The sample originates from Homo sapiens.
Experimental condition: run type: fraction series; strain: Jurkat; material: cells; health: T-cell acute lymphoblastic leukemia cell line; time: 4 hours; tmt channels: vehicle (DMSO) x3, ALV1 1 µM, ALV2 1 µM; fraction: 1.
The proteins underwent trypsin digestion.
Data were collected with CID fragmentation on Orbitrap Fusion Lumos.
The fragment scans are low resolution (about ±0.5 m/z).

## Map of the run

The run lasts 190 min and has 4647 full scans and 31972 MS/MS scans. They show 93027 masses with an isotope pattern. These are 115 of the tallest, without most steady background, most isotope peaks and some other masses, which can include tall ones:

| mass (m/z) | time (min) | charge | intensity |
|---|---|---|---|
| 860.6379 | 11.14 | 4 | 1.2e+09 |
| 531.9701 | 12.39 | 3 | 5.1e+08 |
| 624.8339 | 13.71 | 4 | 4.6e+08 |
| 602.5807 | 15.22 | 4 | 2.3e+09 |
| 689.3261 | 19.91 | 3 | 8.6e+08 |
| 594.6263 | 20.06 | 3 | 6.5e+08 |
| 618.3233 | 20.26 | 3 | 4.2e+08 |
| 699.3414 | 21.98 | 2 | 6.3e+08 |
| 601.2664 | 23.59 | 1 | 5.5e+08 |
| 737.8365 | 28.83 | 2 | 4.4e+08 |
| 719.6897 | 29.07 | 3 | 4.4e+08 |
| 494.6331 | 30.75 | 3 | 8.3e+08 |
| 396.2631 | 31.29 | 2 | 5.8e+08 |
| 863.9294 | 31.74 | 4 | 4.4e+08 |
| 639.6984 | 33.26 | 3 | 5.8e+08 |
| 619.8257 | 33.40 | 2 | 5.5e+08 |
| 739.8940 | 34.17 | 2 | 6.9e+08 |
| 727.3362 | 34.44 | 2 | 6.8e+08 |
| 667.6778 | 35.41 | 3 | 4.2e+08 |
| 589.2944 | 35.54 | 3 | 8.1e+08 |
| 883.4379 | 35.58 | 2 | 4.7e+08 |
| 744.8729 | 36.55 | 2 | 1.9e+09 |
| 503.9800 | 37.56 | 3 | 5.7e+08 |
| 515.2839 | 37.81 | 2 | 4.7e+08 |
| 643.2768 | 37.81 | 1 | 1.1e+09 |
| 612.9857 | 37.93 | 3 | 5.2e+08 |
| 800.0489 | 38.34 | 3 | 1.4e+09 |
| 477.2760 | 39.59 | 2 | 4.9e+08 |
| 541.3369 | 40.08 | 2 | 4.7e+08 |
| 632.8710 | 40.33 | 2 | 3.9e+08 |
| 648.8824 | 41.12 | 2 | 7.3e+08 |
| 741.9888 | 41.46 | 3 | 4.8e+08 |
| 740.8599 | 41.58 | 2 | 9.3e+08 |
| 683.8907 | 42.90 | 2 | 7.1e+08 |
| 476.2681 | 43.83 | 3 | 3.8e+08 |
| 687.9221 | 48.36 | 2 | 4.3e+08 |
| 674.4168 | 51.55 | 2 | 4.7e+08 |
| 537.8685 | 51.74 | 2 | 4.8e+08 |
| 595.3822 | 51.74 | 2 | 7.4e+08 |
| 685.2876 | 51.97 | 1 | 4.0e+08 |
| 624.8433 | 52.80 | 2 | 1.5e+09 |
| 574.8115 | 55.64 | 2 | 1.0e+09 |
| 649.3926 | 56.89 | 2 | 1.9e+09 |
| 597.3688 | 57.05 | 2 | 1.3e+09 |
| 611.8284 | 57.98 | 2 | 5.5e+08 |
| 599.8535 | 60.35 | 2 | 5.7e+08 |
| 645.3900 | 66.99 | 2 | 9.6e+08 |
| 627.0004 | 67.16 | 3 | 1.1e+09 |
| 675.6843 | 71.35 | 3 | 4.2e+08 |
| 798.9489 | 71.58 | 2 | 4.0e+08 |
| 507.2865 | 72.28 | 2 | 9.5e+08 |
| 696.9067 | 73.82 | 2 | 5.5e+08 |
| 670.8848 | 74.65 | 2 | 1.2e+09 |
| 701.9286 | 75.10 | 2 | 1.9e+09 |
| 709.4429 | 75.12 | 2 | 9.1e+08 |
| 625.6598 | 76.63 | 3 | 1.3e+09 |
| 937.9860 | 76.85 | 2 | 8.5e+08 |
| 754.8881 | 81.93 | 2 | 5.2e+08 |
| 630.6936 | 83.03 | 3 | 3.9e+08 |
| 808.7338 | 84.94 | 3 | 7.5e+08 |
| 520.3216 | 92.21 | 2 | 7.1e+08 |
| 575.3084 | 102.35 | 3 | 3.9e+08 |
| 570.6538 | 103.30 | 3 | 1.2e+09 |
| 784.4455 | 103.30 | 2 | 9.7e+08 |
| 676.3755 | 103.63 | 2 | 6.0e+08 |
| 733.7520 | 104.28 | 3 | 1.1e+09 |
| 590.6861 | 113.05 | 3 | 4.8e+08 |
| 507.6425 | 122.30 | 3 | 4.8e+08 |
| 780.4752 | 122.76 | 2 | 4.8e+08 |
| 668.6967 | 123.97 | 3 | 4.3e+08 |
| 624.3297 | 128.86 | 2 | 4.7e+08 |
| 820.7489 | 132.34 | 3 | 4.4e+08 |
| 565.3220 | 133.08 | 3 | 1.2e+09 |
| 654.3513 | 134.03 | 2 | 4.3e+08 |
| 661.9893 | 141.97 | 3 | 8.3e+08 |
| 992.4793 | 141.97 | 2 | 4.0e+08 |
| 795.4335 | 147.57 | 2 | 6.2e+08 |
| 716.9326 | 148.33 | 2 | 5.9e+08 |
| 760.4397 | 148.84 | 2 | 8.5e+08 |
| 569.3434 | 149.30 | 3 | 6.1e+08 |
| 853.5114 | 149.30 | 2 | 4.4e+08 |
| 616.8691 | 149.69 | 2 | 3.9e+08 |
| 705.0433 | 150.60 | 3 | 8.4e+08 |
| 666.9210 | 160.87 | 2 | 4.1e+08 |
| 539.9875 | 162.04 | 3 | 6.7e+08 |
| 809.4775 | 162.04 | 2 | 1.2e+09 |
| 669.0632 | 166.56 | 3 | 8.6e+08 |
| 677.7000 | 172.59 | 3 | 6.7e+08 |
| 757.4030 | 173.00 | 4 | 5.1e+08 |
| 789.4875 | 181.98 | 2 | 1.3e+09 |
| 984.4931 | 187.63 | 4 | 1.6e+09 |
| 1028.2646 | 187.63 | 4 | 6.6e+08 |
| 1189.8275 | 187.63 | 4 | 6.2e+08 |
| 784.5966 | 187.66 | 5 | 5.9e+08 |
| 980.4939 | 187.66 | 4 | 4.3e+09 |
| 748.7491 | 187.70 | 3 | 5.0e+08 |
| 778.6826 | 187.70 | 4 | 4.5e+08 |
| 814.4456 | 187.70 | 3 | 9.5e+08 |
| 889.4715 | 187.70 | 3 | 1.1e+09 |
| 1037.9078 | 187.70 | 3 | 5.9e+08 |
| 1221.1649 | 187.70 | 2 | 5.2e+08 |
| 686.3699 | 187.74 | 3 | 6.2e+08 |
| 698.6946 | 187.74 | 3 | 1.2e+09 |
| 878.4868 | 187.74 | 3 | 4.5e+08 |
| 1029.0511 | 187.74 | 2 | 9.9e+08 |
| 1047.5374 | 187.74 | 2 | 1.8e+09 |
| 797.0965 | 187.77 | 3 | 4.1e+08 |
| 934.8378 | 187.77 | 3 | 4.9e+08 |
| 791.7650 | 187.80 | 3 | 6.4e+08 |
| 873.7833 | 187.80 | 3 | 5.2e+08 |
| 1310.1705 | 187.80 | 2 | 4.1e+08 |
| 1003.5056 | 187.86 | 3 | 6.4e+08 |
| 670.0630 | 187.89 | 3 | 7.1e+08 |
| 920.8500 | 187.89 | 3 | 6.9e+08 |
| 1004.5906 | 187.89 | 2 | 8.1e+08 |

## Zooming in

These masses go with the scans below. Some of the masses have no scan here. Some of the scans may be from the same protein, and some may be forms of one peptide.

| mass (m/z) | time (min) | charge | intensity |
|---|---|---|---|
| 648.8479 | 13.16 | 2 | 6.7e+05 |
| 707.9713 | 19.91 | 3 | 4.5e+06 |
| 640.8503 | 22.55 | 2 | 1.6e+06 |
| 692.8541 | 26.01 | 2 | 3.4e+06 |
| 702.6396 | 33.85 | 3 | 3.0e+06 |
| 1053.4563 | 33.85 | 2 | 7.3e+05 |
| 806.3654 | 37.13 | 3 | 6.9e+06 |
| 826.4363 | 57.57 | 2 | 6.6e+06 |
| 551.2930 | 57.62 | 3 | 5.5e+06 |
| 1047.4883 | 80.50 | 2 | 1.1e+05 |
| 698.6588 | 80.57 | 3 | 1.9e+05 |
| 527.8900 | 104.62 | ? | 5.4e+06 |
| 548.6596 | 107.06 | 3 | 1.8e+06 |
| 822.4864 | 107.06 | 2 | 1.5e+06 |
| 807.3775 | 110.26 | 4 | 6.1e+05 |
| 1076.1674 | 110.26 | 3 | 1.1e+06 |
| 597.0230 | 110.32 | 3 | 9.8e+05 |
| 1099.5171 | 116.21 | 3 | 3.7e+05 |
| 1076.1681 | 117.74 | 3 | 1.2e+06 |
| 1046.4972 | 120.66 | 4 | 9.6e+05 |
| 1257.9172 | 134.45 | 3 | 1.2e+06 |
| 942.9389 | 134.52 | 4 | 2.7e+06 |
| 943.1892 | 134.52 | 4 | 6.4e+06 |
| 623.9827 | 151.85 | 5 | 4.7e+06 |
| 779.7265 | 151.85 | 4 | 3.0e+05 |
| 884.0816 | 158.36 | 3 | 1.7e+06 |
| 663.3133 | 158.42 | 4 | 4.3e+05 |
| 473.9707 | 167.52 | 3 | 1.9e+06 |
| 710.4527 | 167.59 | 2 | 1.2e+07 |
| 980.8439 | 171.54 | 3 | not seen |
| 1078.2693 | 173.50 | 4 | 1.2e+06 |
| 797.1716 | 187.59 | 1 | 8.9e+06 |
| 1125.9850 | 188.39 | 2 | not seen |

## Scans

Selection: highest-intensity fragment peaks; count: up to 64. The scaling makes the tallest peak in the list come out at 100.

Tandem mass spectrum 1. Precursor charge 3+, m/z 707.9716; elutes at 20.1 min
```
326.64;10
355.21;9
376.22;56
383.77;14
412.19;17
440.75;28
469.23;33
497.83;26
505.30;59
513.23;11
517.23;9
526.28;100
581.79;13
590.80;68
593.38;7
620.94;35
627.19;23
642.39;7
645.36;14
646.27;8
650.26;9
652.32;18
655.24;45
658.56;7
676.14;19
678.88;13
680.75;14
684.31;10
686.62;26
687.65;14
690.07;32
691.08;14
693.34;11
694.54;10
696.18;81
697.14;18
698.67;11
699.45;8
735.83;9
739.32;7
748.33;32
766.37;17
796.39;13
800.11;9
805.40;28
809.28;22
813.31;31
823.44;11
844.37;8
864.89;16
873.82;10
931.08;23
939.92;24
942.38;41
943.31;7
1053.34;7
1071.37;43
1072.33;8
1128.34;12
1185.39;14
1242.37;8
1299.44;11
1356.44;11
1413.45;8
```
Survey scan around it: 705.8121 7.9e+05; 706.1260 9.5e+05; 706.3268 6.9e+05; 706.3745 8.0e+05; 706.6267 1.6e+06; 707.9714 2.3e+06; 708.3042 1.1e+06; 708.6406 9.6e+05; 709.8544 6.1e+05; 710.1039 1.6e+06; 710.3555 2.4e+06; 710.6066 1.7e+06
Assignment: QDPGDNWEEGGGGGGGM[Oxidation]EK[TMT6plex]
Reliability: near certain, 99%
Assigned peaks: 376.22 [y1], 505.30 [y2], 652.32 [y3], 326.64 [y3(2+)], 355.21 [y4(2+)], 766.37 [y5], 383.77 [y5(2+)], 823.44 [y6], 412.19 [y6(2+)], 440.75 [y7(2+)], 469.23 [y8(2+)], 497.83 [y9(2+)], 526.28 [y10(2+)], 590.80 [y11(2+)], 655.24 [y12(2+)], 748.33 [y13(2+)], 939.92 [y17(2+)], 513.23 [b5], 627.19 [b6], 813.31 [b7], 942.38 [b8], 1071.37 [b9], 1128.34 [b10], 1185.39 [b11], 593.38 [b11(2+)], 1242.37 [b12], 1299.44 [b13], 650.26 [b13(2+)], 1356.44 [b14], 678.88 [b14(2+)], 1413.45 [b15], 735.83 [b16(2+)], 809.28 [b17(2+)], 873.82 [b18(2+)], 517.23 [y10-H2O(2+)], 581.79 [y11-H2O(2+)], 739.32 [y13-H2O(2+)], 1053.34 [b9-H2O], 864.89 [b18-H2O(2+)], 796.39 [y14-H2O(2+) or b7-NH3], 805.40 [y14(2+) or y6-H2O], 943.31 [b8 isotope], 1072.33 [b9 isotope]

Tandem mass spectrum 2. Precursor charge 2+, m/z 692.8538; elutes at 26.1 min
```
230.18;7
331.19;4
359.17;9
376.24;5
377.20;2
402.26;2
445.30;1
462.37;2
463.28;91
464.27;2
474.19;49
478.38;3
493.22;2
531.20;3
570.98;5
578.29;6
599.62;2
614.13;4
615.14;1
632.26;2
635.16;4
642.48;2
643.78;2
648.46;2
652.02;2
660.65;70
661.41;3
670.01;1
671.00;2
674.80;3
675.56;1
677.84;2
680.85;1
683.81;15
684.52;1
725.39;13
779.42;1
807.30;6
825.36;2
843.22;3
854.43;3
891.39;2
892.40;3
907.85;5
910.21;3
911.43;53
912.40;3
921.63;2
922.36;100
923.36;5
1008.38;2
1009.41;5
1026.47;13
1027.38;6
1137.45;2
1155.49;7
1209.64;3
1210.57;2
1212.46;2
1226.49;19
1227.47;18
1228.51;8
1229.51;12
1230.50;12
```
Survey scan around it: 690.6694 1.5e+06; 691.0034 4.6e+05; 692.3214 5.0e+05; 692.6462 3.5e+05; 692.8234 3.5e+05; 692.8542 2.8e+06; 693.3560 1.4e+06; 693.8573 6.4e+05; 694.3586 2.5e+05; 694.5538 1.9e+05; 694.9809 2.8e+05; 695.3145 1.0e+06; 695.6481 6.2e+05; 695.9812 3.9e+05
Assignment: [TMT6plex]-EDGEFDSK[TMT6plex]
Reliability: near certain, 99%
Assigned peaks: 376.24 [y1], 463.28 [y2], 578.29 [y3], 725.39 [y4], 854.43 [y5], 911.43 [y6], 1026.47 [y7], 359.17 [b1], 474.19 [b2], 531.20 [b3], 807.30 [b5], 922.36 [b6], 331.19 [a1], 632.26 [a4], 683.81 [precursor-H2O(2+)], 377.20 [y1 isotope], 464.27 [y2 isotope], 912.40 [y6 isotope], 923.36 [b6 isotope], 1027.38 [y7 isotope]

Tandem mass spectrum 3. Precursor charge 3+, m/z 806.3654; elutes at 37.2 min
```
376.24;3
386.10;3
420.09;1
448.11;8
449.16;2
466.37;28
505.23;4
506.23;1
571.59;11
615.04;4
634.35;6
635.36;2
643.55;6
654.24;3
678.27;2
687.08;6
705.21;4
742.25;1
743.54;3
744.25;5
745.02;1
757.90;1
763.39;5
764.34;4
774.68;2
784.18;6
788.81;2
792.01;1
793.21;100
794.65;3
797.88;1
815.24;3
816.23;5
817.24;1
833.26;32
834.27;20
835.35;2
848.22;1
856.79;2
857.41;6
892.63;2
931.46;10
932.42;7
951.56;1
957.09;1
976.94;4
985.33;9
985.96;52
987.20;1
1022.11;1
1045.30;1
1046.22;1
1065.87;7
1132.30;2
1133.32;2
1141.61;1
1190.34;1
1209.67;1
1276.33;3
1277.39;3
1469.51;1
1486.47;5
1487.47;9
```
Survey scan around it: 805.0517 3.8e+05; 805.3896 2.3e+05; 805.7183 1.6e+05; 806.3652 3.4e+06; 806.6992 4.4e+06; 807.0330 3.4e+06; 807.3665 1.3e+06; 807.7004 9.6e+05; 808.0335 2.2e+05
Assignment: SEAC[Carbamidomethyl]PC[Carbamidomethyl]QPDSGSPLPAEEEK[TMT6plex]
Reliability: near certain, 99%
Assigned peaks: 376.24 [y1], 505.23 [y2], 634.35 [y3], 763.39 [y4], 931.46 [y6], 466.37 [y6(2+)], 571.59 [y8(2+)], 615.04 [y9(2+)], 643.55 [y10(2+)], 793.21 [y13(2+)], 857.41 [y14(2+)], 985.96 [y16(2+)], 448.11 [b4], 705.21 [b6], 833.26 [b7], 1132.30 [b10], 1276.33 [b12], 1486.47 [b14], 815.24 [b7-H2O], 816.23 [b7-NH3], 449.16 [b4 isotope], 506.23 [y2 isotope], 635.36 [y3 isotope], 817.24 [b7-NH3 isotope], 834.27 [b7 isotope], 932.42 [y6 isotope], 1277.39 [b12 isotope]

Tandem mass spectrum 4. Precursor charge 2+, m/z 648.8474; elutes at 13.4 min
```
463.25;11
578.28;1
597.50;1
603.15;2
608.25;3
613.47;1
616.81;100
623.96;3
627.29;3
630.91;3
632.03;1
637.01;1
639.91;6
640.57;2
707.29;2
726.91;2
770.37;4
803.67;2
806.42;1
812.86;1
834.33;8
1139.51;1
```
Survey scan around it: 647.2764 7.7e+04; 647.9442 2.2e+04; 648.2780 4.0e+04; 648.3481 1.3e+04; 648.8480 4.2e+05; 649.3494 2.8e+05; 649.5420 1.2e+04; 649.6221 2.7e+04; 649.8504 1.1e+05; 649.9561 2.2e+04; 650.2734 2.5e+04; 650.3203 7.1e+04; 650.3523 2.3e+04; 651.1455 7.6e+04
Assignment: [TMT6plex]-NM[Oxidation]VEDSK[TMT6plex]
Reliability: very likely, 90%
Assigned peaks: 578.28 [y3], 834.33 [b5], 463.25 [y2 or a2], 639.91 [precursor-H2O(2+)]

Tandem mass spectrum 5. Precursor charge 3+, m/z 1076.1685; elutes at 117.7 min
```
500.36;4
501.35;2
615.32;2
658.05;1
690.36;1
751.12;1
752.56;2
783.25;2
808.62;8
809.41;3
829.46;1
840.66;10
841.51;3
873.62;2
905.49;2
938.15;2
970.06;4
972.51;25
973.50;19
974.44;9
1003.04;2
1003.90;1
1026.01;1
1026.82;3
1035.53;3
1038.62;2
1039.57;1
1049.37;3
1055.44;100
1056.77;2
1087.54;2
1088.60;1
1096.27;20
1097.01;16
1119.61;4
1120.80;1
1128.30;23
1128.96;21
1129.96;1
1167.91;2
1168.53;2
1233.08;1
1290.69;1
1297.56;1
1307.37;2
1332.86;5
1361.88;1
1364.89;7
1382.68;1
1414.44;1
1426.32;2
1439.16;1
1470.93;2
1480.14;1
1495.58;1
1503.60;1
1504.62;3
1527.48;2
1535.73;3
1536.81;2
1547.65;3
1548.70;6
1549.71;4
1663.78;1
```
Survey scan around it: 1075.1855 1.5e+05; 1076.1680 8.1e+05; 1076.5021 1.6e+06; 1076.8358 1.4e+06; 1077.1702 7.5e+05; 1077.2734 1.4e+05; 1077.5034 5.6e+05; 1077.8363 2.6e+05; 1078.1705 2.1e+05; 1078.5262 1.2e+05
Assignment: [TMT6plex]-M[Oxidation]EEEEGAK[TMT6plex]GEDEEMADPMEDVIIR
Reliability: likely, 75%
Not ruled out: [TMT6plex]-MEEEEGAK[TMT6plex]GEDEEM[Oxidation]ADPMEDVIIR (long shot, 15%)
Assigned peaks (first sequence): 500.36 [y4], 972.51 [y8], 1087.54 [y9], 840.66 [b11(2+)], 1128.30 [b16(2+)], 501.35 [y4 isotope], 973.50 [y8 isotope], 1088.60 [y9 isotope]

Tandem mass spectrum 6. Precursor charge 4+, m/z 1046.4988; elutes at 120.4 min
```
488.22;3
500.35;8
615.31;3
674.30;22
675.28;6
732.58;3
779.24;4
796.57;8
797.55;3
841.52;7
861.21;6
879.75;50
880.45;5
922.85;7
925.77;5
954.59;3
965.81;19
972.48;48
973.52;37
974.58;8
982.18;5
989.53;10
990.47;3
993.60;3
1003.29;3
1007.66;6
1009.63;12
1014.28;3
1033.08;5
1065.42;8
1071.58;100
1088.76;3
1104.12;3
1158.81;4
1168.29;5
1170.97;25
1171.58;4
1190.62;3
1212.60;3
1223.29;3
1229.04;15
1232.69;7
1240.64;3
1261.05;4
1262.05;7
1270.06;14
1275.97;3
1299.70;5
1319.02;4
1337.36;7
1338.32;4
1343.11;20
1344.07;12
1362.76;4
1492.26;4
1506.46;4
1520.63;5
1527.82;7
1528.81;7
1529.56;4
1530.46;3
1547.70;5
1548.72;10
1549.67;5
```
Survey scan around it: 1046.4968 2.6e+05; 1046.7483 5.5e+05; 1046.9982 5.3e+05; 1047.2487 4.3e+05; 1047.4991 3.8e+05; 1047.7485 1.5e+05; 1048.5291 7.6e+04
Assignment: [TMT6plex]-EEADGNK[TMT6plex]MEEEEGAK[TMT6plex]GEDEEMADPMEDVIIR
Reliability: near certain, 99%
Assigned peaks: 500.35 [y4], 615.31 [y5], 972.48 [y8], 1547.70 [y13], 1170.97 [y27(3+)], 488.22 [b2], 674.30 [b4], 989.53 [b14(2+)], 879.75 [b18(3+)], 965.81 [b20(3+)], 1548.72 [b22(2+)], 1071.58 [b23(3+)], 1065.42 [b23-H2O(3+)], 1270.06 [y30-NH3(3+) or y30-H2O(3+)], 675.28 [b4 isotope], 973.52 [y8 isotope]

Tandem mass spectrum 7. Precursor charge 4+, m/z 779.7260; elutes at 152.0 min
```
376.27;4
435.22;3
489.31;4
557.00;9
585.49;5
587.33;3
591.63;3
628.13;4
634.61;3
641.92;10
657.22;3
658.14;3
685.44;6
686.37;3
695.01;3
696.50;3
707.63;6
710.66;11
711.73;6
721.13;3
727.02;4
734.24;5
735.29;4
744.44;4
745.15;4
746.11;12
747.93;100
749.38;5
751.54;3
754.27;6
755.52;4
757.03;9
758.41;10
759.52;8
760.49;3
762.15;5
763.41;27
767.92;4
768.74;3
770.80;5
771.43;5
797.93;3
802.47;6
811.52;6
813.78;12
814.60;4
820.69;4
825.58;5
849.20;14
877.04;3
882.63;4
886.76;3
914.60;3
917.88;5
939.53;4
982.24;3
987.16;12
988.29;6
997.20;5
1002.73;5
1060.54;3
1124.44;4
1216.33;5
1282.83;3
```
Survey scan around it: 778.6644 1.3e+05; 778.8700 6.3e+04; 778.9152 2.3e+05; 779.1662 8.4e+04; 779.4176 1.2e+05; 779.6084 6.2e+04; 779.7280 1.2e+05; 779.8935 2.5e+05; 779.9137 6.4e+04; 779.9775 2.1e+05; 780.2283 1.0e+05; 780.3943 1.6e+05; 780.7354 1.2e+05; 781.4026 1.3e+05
Assignment: [TMT6plex]-K[TMT6plex]LPSVEGLHAIVVSDRDGVPVIK[TMT6plex]
Reliability: near certain, 99%
Assigned peaks: 376.27 [y1], 489.31 [y2], 685.44 [y4], 707.63 [y11(2+)], 757.03 [y12(2+)], 813.78 [y13(2+)], 849.20 [y14(2+)], 587.33 [b1], 1282.83 [b8], 641.92 [b8(2+)], 710.66 [b9(2+)], 746.11 [b10(2+)], 802.47 [b11(2+)], 1216.33 [b19(2+)], 747.93 [y12-H2O(2+)], 557.00 [b6(2+) or y8(2+)], 686.37 [y4 isotope]

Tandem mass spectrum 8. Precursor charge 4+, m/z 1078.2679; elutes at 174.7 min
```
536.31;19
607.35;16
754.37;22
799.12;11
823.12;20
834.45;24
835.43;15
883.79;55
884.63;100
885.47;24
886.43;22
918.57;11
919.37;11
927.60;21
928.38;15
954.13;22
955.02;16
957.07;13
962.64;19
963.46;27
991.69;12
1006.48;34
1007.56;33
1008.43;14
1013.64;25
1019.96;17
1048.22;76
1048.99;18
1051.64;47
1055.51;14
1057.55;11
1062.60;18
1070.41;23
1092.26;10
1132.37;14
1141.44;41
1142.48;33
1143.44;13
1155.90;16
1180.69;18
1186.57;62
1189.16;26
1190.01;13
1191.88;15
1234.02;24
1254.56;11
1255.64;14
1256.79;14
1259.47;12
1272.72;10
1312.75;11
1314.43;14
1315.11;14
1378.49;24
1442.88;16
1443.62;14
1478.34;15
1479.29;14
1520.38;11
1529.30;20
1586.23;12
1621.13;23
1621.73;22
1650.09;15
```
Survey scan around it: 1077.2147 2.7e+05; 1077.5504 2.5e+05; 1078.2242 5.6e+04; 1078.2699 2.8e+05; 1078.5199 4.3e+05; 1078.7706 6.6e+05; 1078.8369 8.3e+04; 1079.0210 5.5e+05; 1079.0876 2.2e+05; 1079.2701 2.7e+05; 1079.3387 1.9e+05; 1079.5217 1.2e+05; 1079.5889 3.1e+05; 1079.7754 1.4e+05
Assignment: [TMT6plex]-DAEALAAAQQHFNAVSAGLSSNEDGAEATLAGQMM[Oxidation]AC[Carbamidomethyl]K[TMT6plex]
Reliability: very likely, 90%
Not ruled out: [TMT6plex]-DAEALAAAQQHFNAVSAGLSSNEDGAEATLAGQM[Oxidation]MAC[Carbamidomethyl]K[TMT6plex] (long shot, 5%)
Assigned peaks (first sequence): 536.31 [y2], 607.35 [y3], 754.37 [y4], 1070.41 [y7], 1141.44 [y8], 1254.56 [y9], 1272.72 [y23(2+)], 799.12 [b13(2+)], 834.45 [b14(2+)], 883.79 [b15(2+)], 927.60 [b16(2+)], 991.69 [b18(2+)], 1048.22 [b19(2+)], 1256.79 [b23(2+)], 1314.43 [b24(2+)], 1378.49 [b26(2+)], 1442.88 [b27(2+)], 1478.34 [b28(2+)], 1621.13 [b31(2+) or y29(2+)], 1142.48 [y8 isotope]

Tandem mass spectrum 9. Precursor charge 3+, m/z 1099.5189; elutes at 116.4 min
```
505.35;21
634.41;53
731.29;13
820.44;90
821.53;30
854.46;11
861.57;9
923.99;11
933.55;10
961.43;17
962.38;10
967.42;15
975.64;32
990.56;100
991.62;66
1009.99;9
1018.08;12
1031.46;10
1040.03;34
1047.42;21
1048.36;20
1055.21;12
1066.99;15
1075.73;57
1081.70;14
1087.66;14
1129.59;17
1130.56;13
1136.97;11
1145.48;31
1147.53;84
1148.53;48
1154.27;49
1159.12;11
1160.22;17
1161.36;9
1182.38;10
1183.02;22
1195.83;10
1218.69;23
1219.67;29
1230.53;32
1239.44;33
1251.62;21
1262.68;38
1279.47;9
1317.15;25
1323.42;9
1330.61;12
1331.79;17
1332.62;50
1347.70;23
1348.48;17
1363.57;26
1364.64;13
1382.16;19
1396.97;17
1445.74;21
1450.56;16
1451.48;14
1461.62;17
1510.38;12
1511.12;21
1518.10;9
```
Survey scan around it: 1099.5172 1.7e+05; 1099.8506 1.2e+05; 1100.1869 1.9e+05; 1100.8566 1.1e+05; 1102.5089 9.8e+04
Assignment: [TMT6plex]-ENEEETSVDTSQENQEDLGLWEEK[TMT6plex]
Reliability: near certain, 99%
Assigned peaks: 505.35 [y2], 634.41 [y3], 820.44 [y4], 933.55 [y5], 990.56 [y6], 1218.69 [y8], 1347.70 [y9], 923.99 [y13(2+)], 967.42 [y14(2+)], 1018.08 [y15(2+)], 1075.73 [y16(2+)], 731.29 [b4], 961.43 [b6], 1147.53 [b8], 1262.68 [b9], 1363.57 [b10], 1450.56 [b11], 854.46 [b13(2+)], 975.64 [b15(2+)], 1040.03 [b16(2+)], 1154.27 [b18(2+)], 1239.44 [b20(2+)], 1129.59 [b8-H2O], 821.53 [y4 isotope], 962.38 [b6 isotope], 991.62 [y6 isotope], 1148.53 [b8 isotope], 1364.64 [b10 isotope], 1451.48 [b11 isotope]

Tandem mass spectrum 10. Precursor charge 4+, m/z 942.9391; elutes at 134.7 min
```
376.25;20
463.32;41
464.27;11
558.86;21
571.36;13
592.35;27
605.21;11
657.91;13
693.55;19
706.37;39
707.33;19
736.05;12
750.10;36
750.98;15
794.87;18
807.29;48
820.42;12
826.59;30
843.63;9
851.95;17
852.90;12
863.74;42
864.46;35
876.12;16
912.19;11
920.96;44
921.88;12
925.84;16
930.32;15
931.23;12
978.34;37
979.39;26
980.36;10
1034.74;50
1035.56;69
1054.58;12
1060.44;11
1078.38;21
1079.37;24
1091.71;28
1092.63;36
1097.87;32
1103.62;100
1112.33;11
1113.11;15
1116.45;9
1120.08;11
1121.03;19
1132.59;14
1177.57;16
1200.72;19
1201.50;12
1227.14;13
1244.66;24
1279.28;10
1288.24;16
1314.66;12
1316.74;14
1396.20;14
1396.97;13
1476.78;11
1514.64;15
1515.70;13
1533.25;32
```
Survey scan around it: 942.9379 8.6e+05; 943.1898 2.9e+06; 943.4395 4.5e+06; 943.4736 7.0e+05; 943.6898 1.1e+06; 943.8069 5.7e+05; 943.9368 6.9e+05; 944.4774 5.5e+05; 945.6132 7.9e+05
Assignment: [TMT6plex]-EFHAGQIEDELNLNDINGC[Carbamidomethyl]SSGC[Carbamidomethyl]C[Carbamidomethyl]LNESK[TMT6plex]
Reliability: near certain, 99%
Assigned peaks: 376.25 [y1], 463.32 [y2], 592.35 [y3], 706.37 [y4], 1079.37 [y17(2+)], 1314.66 [y21(2+)], 571.36 [b8(2+)], 693.55 [b10(2+)], 750.10 [b11(2+)], 807.29 [b12(2+)], 863.74 [b13(2+)], 978.34 [b15(2+)], 1034.74 [b16(2+)], 1091.71 [b17(2+)], 1120.08 [b18(2+)], 464.27 [y2 isotope], 707.33 [y4 isotope]

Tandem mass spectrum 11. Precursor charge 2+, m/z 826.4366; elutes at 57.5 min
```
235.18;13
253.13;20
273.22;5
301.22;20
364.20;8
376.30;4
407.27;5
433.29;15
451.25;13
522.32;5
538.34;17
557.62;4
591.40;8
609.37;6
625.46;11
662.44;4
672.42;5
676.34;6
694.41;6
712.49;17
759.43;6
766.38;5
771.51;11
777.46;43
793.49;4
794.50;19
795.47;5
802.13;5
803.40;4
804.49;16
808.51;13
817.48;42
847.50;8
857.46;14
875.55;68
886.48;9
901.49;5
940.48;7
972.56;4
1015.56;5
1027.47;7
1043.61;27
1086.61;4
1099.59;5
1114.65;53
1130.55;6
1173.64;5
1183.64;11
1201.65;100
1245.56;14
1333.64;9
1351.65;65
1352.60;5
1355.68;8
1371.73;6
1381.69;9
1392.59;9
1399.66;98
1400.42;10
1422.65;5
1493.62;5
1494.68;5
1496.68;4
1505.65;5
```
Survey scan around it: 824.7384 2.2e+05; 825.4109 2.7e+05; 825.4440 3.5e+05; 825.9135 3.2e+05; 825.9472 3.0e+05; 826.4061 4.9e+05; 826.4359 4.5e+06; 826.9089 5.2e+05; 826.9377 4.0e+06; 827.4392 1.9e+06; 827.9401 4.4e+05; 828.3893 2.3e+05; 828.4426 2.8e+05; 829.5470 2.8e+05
Assignment: [TMT6plex]-APGGLSYPAASPTPH
Reliability: near certain, 99%
Assigned peaks: 253.13 [y2], 451.25 [y4], 538.34 [y5], 609.37 [y6], 777.46 [y8], 940.48 [y9], 1027.47 [y10], 1351.65 [y14], 676.34 [y14(2+)], 301.22 [b1], 625.46 [b5], 712.49 [b6], 875.55 [b7], 972.56 [b8], 1043.61 [b9], 1114.65 [b10], 1201.65 [b11], 1399.66 [b13], 1496.68 [b14], 235.18 [y2-H2O], 433.29 [y4-H2O], 591.40 [y6-H2O], 662.44 [y7-H2O], 759.43 [y8-H2O], 1333.64 [y14-H2O], 694.41 [b6-H2O], 857.46 [b7-H2O], 1183.64 [b11-H2O], 1381.69 [b13-H2O], 273.22 [a1], 847.50 [a7], 1015.56 [a9], 1086.61 [a10], 1173.64 [a11], 1371.73 [a13], 817.48 [precursor-H2O(2+)], 1352.60 [y14 isotope]

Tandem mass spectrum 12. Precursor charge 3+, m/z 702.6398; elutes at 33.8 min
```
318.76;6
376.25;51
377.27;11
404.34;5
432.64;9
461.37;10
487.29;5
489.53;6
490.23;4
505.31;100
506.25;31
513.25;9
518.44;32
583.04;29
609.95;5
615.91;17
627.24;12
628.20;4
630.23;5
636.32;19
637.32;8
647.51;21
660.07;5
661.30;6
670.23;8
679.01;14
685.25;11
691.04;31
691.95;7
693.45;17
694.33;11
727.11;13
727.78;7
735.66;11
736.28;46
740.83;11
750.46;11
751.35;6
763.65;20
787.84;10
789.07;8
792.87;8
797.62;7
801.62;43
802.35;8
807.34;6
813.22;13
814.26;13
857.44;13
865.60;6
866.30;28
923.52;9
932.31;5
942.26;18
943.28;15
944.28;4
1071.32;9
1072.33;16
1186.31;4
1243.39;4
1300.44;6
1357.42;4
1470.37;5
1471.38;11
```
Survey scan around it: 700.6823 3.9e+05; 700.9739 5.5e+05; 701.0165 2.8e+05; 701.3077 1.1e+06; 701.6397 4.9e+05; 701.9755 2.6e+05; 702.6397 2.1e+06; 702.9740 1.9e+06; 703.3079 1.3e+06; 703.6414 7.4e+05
Relative to scan 1, the neutral mass is about 16.00 Da lighter. Recurring here: scan 1's b6, b7, b8, b9, b14(2+), b16(2+), y1 and y2. Moved by the same mass, divided by the ion's charge: scan 1's b17(2+) to 801.62, b18(2+) to 866.30, y3 to 636.32, y3(2+) to 318.76, y5 to 750.46.
Assignment: QDPGDNWEEGGGGGGGMEK[TMT6plex]
Reliability: near certain, 99%
Assigned peaks: 376.25 [y1], 505.31 [y2], 636.32 [y3], 318.76 [y3(2+)], 693.45 [y4], 750.46 [y5], 807.34 [y6], 404.34 [y6(2+)], 432.64 [y7(2+)], 461.37 [y8(2+)], 490.23 [y9(2+)], 518.44 [y10(2+)], 583.04 [y11(2+)], 647.51 [y12(2+)], 740.83 [y13(2+)], 797.62 [y14(2+)], 513.25 [b5], 627.24 [b6], 813.22 [b7], 942.26 [b8], 1071.32 [b9], 679.01 [b14(2+)], 735.66 [b16(2+)], 801.62 [b17(2+)], 866.30 [b18(2+)], 487.29 [y2-H2O], 377.27 [y1 isotope], 506.25 [y2 isotope], 628.20 [b6 isotope], 637.32 [y3 isotope], 751.35 [y5 isotope]

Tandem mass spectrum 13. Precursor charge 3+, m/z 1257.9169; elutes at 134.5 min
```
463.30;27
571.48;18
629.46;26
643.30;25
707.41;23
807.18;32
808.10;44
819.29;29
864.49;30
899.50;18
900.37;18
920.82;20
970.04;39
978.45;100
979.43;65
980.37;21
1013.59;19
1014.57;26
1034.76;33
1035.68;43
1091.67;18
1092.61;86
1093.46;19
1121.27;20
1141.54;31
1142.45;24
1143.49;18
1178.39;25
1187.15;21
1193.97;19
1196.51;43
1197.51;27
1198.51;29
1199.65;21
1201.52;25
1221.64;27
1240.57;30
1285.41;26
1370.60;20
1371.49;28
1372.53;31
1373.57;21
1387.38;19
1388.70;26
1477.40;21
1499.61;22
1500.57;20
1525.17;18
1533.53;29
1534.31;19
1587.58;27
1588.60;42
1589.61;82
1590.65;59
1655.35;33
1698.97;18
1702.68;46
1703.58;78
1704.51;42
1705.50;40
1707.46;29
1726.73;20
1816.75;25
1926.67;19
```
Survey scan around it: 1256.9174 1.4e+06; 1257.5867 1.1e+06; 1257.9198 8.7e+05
Assignment: [TMT6plex]-EFHAGQ[Deamidated]IEDELNLNDINGC[Carbamidomethyl]SSGC[Carbamidomethyl]C[Carbamidomethyl]LNESK[TMT6plex] as its M+2 isotope
Reliability: long shot, 25%
Not ruled out: [TMT6plex]-EFHAGQIEDELN[Deamidated]LNDINGC[Carbamidomethyl]SSGC[Carbamidomethyl]C[Carbamidomethyl]LNESK[TMT6plex] as its M+2 isotope (long shot, 15%); [TMT6plex]-EFHAGQIEDELNLNDIN[Deamidated]GC[Carbamidomethyl]SSGC[Carbamidomethyl]C[Carbamidomethyl]LNESK[TMT6plex] as its M+2 isotope (long shot, 15%); [TMT6plex]-EFHAGQIEDELNLNDINGC[Carbamidomethyl]SSGC[Carbamidomethyl]C[Carbamidomethyl]LNESK[TMT6plex] as its M+3 isotope (long shot, 15%)
Assigned peaks (first sequence): 463.30 [y2], 819.29 [y5], 1196.51 [y8], 1370.60 [y10], 1587.58 [y12], 643.30 [b3], 629.46 [b9(2+)], 1499.61 [b11], 807.18 [b12(2+)], 1726.73 [b13], 920.82 [b14(2+)], 978.45 [b15(2+)], 1034.76 [b16(2+)], 1589.61 [b26(2+)], 1240.57 [b9-NH3], 1013.59 [b7 or y16-H2O(2+)], 1197.51 [y8 isotope], 1500.57 [b11 isotope]

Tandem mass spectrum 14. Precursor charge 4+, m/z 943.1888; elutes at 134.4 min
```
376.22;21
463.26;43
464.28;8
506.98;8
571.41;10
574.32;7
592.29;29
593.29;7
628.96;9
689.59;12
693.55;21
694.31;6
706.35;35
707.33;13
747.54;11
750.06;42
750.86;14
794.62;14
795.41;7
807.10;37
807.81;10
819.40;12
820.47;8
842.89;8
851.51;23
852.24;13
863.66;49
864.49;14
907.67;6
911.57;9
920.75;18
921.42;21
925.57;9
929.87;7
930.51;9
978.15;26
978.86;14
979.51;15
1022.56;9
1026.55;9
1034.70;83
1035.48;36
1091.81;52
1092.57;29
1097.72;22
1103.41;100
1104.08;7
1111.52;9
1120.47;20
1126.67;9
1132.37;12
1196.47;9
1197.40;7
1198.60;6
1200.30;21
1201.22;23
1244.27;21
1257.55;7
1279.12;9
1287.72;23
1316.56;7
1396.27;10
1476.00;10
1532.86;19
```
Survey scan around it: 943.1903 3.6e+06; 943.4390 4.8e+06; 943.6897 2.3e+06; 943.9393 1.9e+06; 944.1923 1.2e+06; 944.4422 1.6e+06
Relative to scan 10, the neutral mass is about 1.00 Da heavier. Shared peaks include scan 10's b15(2+), b16(2+), b17(2+), b18(2+), y1, y2, y3 and y4.
Assignment: [TMT6plex]-EFHAGQIEDELNLNDIN[Deamidated]GC[Carbamidomethyl]SSGC[Carbamidomethyl]C[Carbamidomethyl]LNESK[TMT6plex]
Reliability: toss-up, 55%
Not ruled out: [TMT6plex]-EFHAGQIEDELN[Deamidated]LNDINGC[Carbamidomethyl]SSGC[Carbamidomethyl]C[Carbamidomethyl]LNESK[TMT6plex] (long shot, 15%); [TMT6plex]-EFHAGQIEDELNLN[Deamidated]DINGC[Carbamidomethyl]SSGC[Carbamidomethyl]C[Carbamidomethyl]LNESK[TMT6plex] (long shot, 15%); [TMT6plex]-EFHAGQIEDELNLNDINGC[Carbamidomethyl]SSGC[Carbamidomethyl]C[Carbamidomethyl]LNESK[TMT6plex] as its M+1 isotope (long shot, 10%)
Assigned peaks (first sequence): 376.22 [y1], 463.26 [y2], 592.29 [y3], 706.35 [y4], 819.40 [y5], 979.51 [y6], 1196.47 [y8], 1257.55 [y20(2+)], 506.98 [b7(2+)], 571.41 [b8(2+)], 628.96 [b9(2+)], 693.55 [b10(2+)], 750.06 [b11(2+)], 807.10 [b12(2+)], 863.66 [b13(2+)], 920.75 [b14(2+)], 978.15 [b15(2+)], 1034.70 [b16(2+)], 1091.81 [b17(2+)], 1120.47 [b18(2+)], 1244.27 [b20(2+)], 1287.72 [b21(2+)], 1316.56 [b22(2+)], 1396.27 [b23(2+)], 1476.00 [b24(2+)], 1532.86 [b25(2+)], 574.32 [y3-H2O], 911.57 [b14-H2O(2+)], 1111.52 [b18-H2O(2+)], 464.28 [y2 isotope], 593.29 [y3 isotope], 707.33 [y4 isotope], 1197.40 [y8 isotope]

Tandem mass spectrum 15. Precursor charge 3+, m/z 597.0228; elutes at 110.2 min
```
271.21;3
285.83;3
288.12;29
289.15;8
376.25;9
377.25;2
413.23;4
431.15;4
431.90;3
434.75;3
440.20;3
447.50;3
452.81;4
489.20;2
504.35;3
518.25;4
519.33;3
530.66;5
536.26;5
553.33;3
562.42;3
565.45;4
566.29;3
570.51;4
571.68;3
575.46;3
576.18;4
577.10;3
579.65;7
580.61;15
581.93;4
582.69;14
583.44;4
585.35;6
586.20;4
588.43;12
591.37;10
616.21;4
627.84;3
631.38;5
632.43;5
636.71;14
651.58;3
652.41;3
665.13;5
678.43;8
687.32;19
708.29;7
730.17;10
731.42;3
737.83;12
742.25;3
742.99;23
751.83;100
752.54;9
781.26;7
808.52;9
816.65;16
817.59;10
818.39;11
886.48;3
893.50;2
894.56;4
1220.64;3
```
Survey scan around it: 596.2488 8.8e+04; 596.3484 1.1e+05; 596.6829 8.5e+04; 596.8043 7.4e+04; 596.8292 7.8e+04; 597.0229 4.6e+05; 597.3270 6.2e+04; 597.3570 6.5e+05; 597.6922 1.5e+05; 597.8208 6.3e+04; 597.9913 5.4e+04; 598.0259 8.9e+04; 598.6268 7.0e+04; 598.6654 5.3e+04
Assignment: [TMT6plex]-ALRPGTAYVLTELR
Reliability: near certain, 99%
Assigned peaks: 288.12 [y2], 518.25 [y4], 631.38 [y5], 730.17 [y6], 893.50 [y7], 636.71 [b10(2+)], 687.32 [b11(2+)], 751.83 [b12(2+)], 591.37 [precursor-H2O(3+)]

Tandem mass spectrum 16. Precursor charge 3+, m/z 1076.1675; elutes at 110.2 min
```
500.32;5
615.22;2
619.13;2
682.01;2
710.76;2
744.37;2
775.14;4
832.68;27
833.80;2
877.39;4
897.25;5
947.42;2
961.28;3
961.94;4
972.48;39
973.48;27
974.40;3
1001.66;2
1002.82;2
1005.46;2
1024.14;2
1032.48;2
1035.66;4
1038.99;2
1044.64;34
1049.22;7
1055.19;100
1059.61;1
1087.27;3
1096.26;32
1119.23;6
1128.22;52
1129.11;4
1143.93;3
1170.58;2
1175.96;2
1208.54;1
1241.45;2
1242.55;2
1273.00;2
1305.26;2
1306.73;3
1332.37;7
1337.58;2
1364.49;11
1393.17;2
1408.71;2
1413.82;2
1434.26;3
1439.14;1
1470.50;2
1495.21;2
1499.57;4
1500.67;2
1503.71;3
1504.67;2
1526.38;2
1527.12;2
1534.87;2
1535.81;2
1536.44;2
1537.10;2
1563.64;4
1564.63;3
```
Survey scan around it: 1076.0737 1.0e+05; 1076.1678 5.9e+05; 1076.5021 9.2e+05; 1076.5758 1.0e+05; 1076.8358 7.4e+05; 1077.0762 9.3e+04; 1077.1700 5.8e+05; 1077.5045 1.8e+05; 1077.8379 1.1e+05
Assignment: [TMT6plex]-MEEEEGAK[TMT6plex]GEDEEM[Oxidation]ADPMEDVIIR
Reliability: near certain, 99%
Assigned peaks: 500.32 [y4], 972.48 [y8], 1563.64 [y13], 877.39 [b5], 775.14 [b10(2+)], 832.68 [b11(2+)], 961.28 [b13(2+)], 1128.22 [b16(2+)], 1306.73 [b19(2+)], 1364.49 [b20(2+)], 1413.82 [b21(2+)], 973.48 [y8 isotope], 1564.63 [y13 isotope]

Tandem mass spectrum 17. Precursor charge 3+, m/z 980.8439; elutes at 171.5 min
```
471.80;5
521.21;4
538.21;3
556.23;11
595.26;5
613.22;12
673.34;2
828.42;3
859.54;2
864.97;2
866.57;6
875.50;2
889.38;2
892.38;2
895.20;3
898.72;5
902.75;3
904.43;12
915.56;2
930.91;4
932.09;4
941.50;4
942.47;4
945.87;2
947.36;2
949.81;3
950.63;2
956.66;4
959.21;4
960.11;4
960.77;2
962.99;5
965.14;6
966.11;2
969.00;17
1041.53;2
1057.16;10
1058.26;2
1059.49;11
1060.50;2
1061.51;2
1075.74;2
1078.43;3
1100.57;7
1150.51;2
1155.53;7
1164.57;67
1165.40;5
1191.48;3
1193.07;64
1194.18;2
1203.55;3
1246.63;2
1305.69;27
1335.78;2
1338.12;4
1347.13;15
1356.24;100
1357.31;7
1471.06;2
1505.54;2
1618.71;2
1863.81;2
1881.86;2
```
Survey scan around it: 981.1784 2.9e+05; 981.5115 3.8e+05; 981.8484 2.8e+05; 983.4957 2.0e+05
Assignment: [TMT6plex]-VSGEASVTVPTIDTYLLHSQGPQTPN
Reliability: near certain, 99%
Assigned peaks: 556.23 [y5], 613.22 [y6], 828.42 [y8], 1078.43 [y10], 1191.48 [y11], 1881.86 [y17], 941.50 [y17(2+)], 673.34 [b5], 859.54 [b7], 1059.49 [b9], 875.50 [b15(2+)], 932.09 [b16(2+)], 1057.16 [b18(2+)], 1100.57 [b19(2+)], 1164.57 [b20(2+)], 1193.07 [b21(2+)], 1305.69 [b23(2+)], 1356.24 [b24(2+)], 538.21 [y5-H2O], 595.26 [y6-H2O], 947.36 [y9-H2O], 942.47 [b8-H2O], 866.57 [b15-H2O(2+)], 1155.53 [b20-H2O(2+)], 1347.13 [b24-H2O(2+)]

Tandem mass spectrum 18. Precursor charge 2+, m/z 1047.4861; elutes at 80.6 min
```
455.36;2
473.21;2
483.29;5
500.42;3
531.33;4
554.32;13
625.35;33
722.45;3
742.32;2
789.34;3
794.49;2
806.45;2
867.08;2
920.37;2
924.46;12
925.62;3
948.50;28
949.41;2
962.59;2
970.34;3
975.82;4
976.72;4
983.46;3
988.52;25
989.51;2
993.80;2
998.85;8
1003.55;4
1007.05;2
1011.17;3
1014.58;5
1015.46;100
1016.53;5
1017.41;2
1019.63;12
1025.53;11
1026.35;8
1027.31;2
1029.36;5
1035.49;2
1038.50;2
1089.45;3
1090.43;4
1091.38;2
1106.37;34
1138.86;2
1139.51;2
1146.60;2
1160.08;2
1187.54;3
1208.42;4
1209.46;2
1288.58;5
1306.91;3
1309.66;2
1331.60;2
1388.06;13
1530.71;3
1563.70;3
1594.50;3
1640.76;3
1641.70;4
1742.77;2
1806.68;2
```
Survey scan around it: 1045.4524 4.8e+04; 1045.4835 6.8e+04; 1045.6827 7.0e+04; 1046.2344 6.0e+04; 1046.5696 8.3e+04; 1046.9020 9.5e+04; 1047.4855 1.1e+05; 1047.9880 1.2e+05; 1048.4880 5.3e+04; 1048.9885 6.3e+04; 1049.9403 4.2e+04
Assignment: [TMT6plex]-GEDEEMADPM[Oxidation]EDVIIR
Reliability: very likely, 90%
Assigned peaks: 500.42 [y4], 988.52 [y8], 1563.70 [y13], 531.33 [b3], 789.34 [b5], 920.37 [b6], 1106.37 [b8], 1594.50 [b12], 1806.68 [b14], 483.29 [y4-NH3], 1288.58 [y11-NH3], 1038.50 [precursor-H2O(2+)], 989.51 [y8 isotope]

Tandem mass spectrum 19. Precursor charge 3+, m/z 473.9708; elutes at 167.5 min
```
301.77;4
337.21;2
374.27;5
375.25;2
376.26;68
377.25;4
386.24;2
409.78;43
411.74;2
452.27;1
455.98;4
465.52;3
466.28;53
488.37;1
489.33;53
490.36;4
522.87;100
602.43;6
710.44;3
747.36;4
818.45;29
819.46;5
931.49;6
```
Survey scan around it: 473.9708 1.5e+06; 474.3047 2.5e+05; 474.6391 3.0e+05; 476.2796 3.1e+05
Assignment: [TMT6plex]-VFAAEALLK[TMT6plex]
Reliability: near certain, 99%
Assigned peaks: 376.26 [y1], 489.33 [y2], 602.43 [y3], 301.77 [y3(2+)], 747.36 [b5], 374.27 [b5(2+)], 818.45 [b6], 409.78 [b6(2+)], 931.49 [b7], 466.28 [b7(2+)], 522.87 [b8(2+)], 377.25 [y1 isotope], 490.36 [y2 isotope], 819.46 [b6 isotope]

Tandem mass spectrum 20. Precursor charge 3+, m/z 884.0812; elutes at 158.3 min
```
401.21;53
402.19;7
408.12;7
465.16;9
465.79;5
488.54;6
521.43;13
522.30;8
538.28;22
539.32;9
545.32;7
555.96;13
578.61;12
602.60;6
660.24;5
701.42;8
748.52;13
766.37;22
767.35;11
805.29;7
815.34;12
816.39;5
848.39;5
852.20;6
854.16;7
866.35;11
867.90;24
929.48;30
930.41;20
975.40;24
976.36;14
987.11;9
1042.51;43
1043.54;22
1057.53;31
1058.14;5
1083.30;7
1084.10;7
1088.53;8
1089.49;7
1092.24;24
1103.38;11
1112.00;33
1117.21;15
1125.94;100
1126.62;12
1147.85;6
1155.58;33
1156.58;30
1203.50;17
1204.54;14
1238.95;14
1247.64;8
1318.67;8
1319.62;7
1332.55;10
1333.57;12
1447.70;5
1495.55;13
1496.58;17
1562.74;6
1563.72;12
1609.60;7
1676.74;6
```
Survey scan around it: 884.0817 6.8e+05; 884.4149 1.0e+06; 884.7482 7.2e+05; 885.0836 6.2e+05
Assignment: [TMT6plex]-FC[Carbamidomethyl]TQYIIYEDLC[Carbamidomethyl]NYHPER
Reliability: near certain, 99%
Assigned peaks: 401.21 [y3], 538.28 [y4], 701.42 [y5], 815.34 [y6], 408.12 [y6(2+)], 975.40 [y7], 1088.53 [y8], 1203.50 [y9], 602.60 [y9(2+)], 1332.55 [y10], 1495.55 [y11], 748.52 [y11(2+)], 1057.53 [y16(2+)], 766.37 [b4], 929.48 [b5], 1042.51 [b6], 1155.58 [b7], 1318.67 [b8], 1447.70 [b9], 1562.74 [b10], 1125.94 [b15(2+)], 1238.95 [b17(2+)], 402.19 [y3 isotope], 539.32 [y4 isotope], 767.35 [b4 isotope], 816.39 [y6 isotope], 930.41 [b5 isotope], 976.36 [y7 isotope], 1043.54 [b6 isotope], 1089.49 [y8 isotope], 1156.58 [b7 isotope], 1204.54 [y9 isotope], 1319.62 [b8 isotope]

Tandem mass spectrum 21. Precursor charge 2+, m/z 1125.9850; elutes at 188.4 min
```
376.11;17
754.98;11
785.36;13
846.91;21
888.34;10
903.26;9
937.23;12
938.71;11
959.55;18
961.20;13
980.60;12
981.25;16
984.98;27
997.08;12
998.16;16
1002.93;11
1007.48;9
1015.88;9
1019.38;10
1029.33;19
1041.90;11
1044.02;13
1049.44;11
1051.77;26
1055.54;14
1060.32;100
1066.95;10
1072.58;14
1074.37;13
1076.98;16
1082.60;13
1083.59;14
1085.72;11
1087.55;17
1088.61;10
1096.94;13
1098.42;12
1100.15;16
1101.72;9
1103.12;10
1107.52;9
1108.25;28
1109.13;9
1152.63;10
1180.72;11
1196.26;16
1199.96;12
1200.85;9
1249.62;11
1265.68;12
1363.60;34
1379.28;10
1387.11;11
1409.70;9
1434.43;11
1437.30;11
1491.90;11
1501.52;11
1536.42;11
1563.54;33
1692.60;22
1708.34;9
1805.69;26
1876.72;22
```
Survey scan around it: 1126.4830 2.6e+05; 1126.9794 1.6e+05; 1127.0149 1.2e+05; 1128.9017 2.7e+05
Assignment: unassigned

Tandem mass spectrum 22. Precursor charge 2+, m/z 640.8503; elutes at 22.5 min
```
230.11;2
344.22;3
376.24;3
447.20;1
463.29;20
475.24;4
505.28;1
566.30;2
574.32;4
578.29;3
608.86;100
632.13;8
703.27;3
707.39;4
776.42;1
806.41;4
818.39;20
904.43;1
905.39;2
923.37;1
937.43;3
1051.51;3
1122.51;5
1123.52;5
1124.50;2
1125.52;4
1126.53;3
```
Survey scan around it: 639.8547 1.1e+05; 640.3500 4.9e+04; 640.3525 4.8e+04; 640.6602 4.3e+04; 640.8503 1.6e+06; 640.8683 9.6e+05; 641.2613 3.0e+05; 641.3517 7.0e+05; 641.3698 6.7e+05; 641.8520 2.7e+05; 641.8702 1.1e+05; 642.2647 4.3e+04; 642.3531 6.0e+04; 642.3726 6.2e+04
Assignment: [TMT6plex]-NMVEDSK[TMT6plex]
Reliability: near certain, 99%
Assigned peaks: 376.24 [y1], 463.29 [y2], 578.29 [y3], 707.39 [y4], 806.41 [y5], 937.43 [y6], 344.22 [b1], 475.24 [b2], 574.32 [b3], 703.27 [b4], 818.39 [b5], 905.39 [b6], 447.20 [a2], 632.13 [precursor-H2O(2+)]

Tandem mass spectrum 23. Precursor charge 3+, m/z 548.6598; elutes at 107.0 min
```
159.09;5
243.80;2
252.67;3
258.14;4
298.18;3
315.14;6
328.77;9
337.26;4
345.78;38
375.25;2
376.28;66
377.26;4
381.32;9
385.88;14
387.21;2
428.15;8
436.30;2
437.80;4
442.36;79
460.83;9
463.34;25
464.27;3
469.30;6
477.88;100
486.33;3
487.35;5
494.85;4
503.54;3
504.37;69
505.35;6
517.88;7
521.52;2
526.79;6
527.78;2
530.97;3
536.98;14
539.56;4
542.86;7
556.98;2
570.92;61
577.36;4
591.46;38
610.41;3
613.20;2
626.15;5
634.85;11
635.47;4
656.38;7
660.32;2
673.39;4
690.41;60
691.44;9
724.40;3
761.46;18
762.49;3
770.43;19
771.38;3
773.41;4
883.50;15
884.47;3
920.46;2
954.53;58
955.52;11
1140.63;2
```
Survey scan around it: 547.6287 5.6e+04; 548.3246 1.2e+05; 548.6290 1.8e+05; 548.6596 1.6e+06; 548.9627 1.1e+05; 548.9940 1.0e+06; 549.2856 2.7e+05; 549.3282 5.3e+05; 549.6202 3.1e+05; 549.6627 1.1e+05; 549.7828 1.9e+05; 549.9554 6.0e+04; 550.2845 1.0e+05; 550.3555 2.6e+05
Assignment: [TMT6plex]-NQALNIAWQK[TMT6plex]
Reliability: near certain, 99%
Assigned peaks: 376.28 [y1], 504.37 [y2], 252.67 [y2(2+)], 690.41 [y3], 345.78 [y3(2+)], 761.46 [y4], 381.32 [y4(2+)], 437.80 [y5(2+)], 494.85 [y6(2+)], 656.38 [b4], 328.77 [b4(2+)], 770.43 [b5], 385.88 [b5(2+)], 883.50 [b6], 442.36 [b6(2+)], 954.53 [b7], 477.88 [b7(2+)], 1140.63 [b8], 570.92 [b8(2+)], 634.85 [b9(2+)], 487.35 [y2-NH3], 673.39 [y3-NH3], 159.09 [imm W], 377.26 [y1 isotope], 505.35 [y2 isotope], 691.44 [y3 isotope], 762.49 [y4 isotope], 771.38 [b5 isotope], 884.47 [b6 isotope], 955.52 [b7 isotope]

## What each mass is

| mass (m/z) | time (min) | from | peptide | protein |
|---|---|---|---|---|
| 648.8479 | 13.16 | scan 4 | [TMT6plex]-NM[Oxidation]VEDSK[TMT6plex] | SMC2 |
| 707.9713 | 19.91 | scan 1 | QDPGDNWEEGGGGGGGM[Oxidation]EK[TMT6plex] | CDV3 |
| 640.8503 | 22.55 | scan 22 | [TMT6plex]-NMVEDSK[TMT6plex] | SMC2 |
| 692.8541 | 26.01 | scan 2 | [TMT6plex]-EDGEFDSK[TMT6plex] | BARD1 |
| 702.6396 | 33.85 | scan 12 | QDPGDNWEEGGGGGGGMEK[TMT6plex] | CDV3 |
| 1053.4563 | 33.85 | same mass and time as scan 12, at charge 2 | QDPGDNWEEGGGGGGGMEK[TMT6plex] | CDV3 |
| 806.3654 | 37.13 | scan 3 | SEAC[Carbamidomethyl]PC[Carbamidomethyl]QPDSGSPLPAEEEK[TMT6plex] | SCRIB |
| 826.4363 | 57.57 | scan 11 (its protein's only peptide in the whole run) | [TMT6plex]-APGGLSYPAASPTPH | YIF1B (rests on one peptide) |
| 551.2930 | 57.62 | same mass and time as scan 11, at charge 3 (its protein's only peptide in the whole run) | [TMT6plex]-APGGLSYPAASPTPH | YIF1B (rests on one peptide) |
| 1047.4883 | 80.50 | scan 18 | [TMT6plex]-GEDEEMADPM[Oxidation]EDVIIR | RRP12 |
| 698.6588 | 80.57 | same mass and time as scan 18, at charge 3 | [TMT6plex]-GEDEEMADPM[Oxidation]EDVIIR | RRP12 |
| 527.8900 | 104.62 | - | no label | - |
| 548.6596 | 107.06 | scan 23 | [TMT6plex]-NQALNIAWQK[TMT6plex] | SMC2 |
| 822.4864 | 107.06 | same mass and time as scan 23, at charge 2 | [TMT6plex]-NQALNIAWQK[TMT6plex] | SMC2 |
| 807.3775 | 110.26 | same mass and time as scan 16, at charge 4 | [TMT6plex]-MEEEEGAK[TMT6plex]GEDEEM[Oxidation]ADPMEDVIIR | RRP12 |
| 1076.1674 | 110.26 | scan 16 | [TMT6plex]-MEEEEGAK[TMT6plex]GEDEEM[Oxidation]ADPMEDVIIR | RRP12 |
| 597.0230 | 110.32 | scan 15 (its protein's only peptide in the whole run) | [TMT6plex]-ALRPGTAYVLTELR | CTC1 (rests on one peptide) |
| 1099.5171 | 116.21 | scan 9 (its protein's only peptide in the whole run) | [TMT6plex]-ENEEETSVDTSQENQEDLGLWEEK[TMT6plex] | GANC (rests on one peptide) |
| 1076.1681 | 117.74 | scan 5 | [TMT6plex]-M[Oxidation]EEEEGAK[TMT6plex]GEDEEMADPMEDVIIR (site uncertain) | RRP12 |
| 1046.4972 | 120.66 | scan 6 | [TMT6plex]-EEADGNK[TMT6plex]MEEEEGAK[TMT6plex]GEDEEMADPMEDVIIR | RRP12 |
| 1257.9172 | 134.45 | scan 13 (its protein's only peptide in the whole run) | [TMT6plex]-EFHAGQ[Deamidated]IEDELNLNDINGC[Carbamidomethyl]SSGC[Carbamidomethyl]C[Carbamidomethyl]LNESK[TMT6plex] as its M+2 isotope (only a guess) | SSH2, if the peptide is right (rests on one peptide) |
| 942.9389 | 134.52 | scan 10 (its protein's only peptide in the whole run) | [TMT6plex]-EFHAGQIEDELNLNDINGC[Carbamidomethyl]SSGC[Carbamidomethyl]C[Carbamidomethyl]LNESK[TMT6plex] | SSH2 (rests on one peptide) |
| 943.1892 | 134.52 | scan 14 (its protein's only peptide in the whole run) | [TMT6plex]-EFHAGQIEDELNLNDIN[Deamidated]GC[Carbamidomethyl]SSGC[Carbamidomethyl]C[Carbamidomethyl]LNESK[TMT6plex] (modification uncertain) | SSH2 (rests on one peptide) |
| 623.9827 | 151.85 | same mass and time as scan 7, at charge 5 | [TMT6plex]-K[TMT6plex]LPSVEGLHAIVVSDRDGVPVIK[TMT6plex] | LAMTOR3 |
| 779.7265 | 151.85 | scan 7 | [TMT6plex]-K[TMT6plex]LPSVEGLHAIVVSDRDGVPVIK[TMT6plex] | LAMTOR3 |
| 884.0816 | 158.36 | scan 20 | [TMT6plex]-FC[Carbamidomethyl]TQYIIYEDLC[Carbamidomethyl]NYHPER | BARD1 |
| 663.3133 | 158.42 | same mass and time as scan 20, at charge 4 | [TMT6plex]-FC[Carbamidomethyl]TQYIIYEDLC[Carbamidomethyl]NYHPER | BARD1 |
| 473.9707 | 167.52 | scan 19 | [TMT6plex]-VFAAEALLK[TMT6plex] | CBX8 |
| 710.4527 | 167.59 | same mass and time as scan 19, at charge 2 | [TMT6plex]-VFAAEALLK[TMT6plex] | CBX8 |
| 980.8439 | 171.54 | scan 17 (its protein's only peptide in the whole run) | [TMT6plex]-VSGEASVTVPTIDTYLLHSQGPQTPN | BICD1 (rests on one peptide) |
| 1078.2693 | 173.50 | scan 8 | [TMT6plex]-DAEALAAAQQHFNAVSAGLSSNEDGAEATLAGQMM[Oxidation]AC[Carbamidomethyl]K[TMT6plex] (site uncertain) | SMC2 |
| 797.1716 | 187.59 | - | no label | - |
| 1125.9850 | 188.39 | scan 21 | no label | - |

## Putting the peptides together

- Scans 2 and 20: 2 peptides of BRCA1-associated RING domain protein 1 (BARD1, Q99728). These scans cover residues 225-232 and 732-749 of its 777 residues.
- Scans 4, 8, 22 and 23: 3 peptides of Structural maintenance of chromosomes protein 2 (SMC2, O95347). These scans cover residues 337-343, 369-406 and 1027-1036 of its 1197 residues.
- Scans 5, 6, 16 and 18: 3 peptides of RRP12-like protein (RRP12, Q5JTH9). These scans cover residues 1158-1188 of its 1297 residues.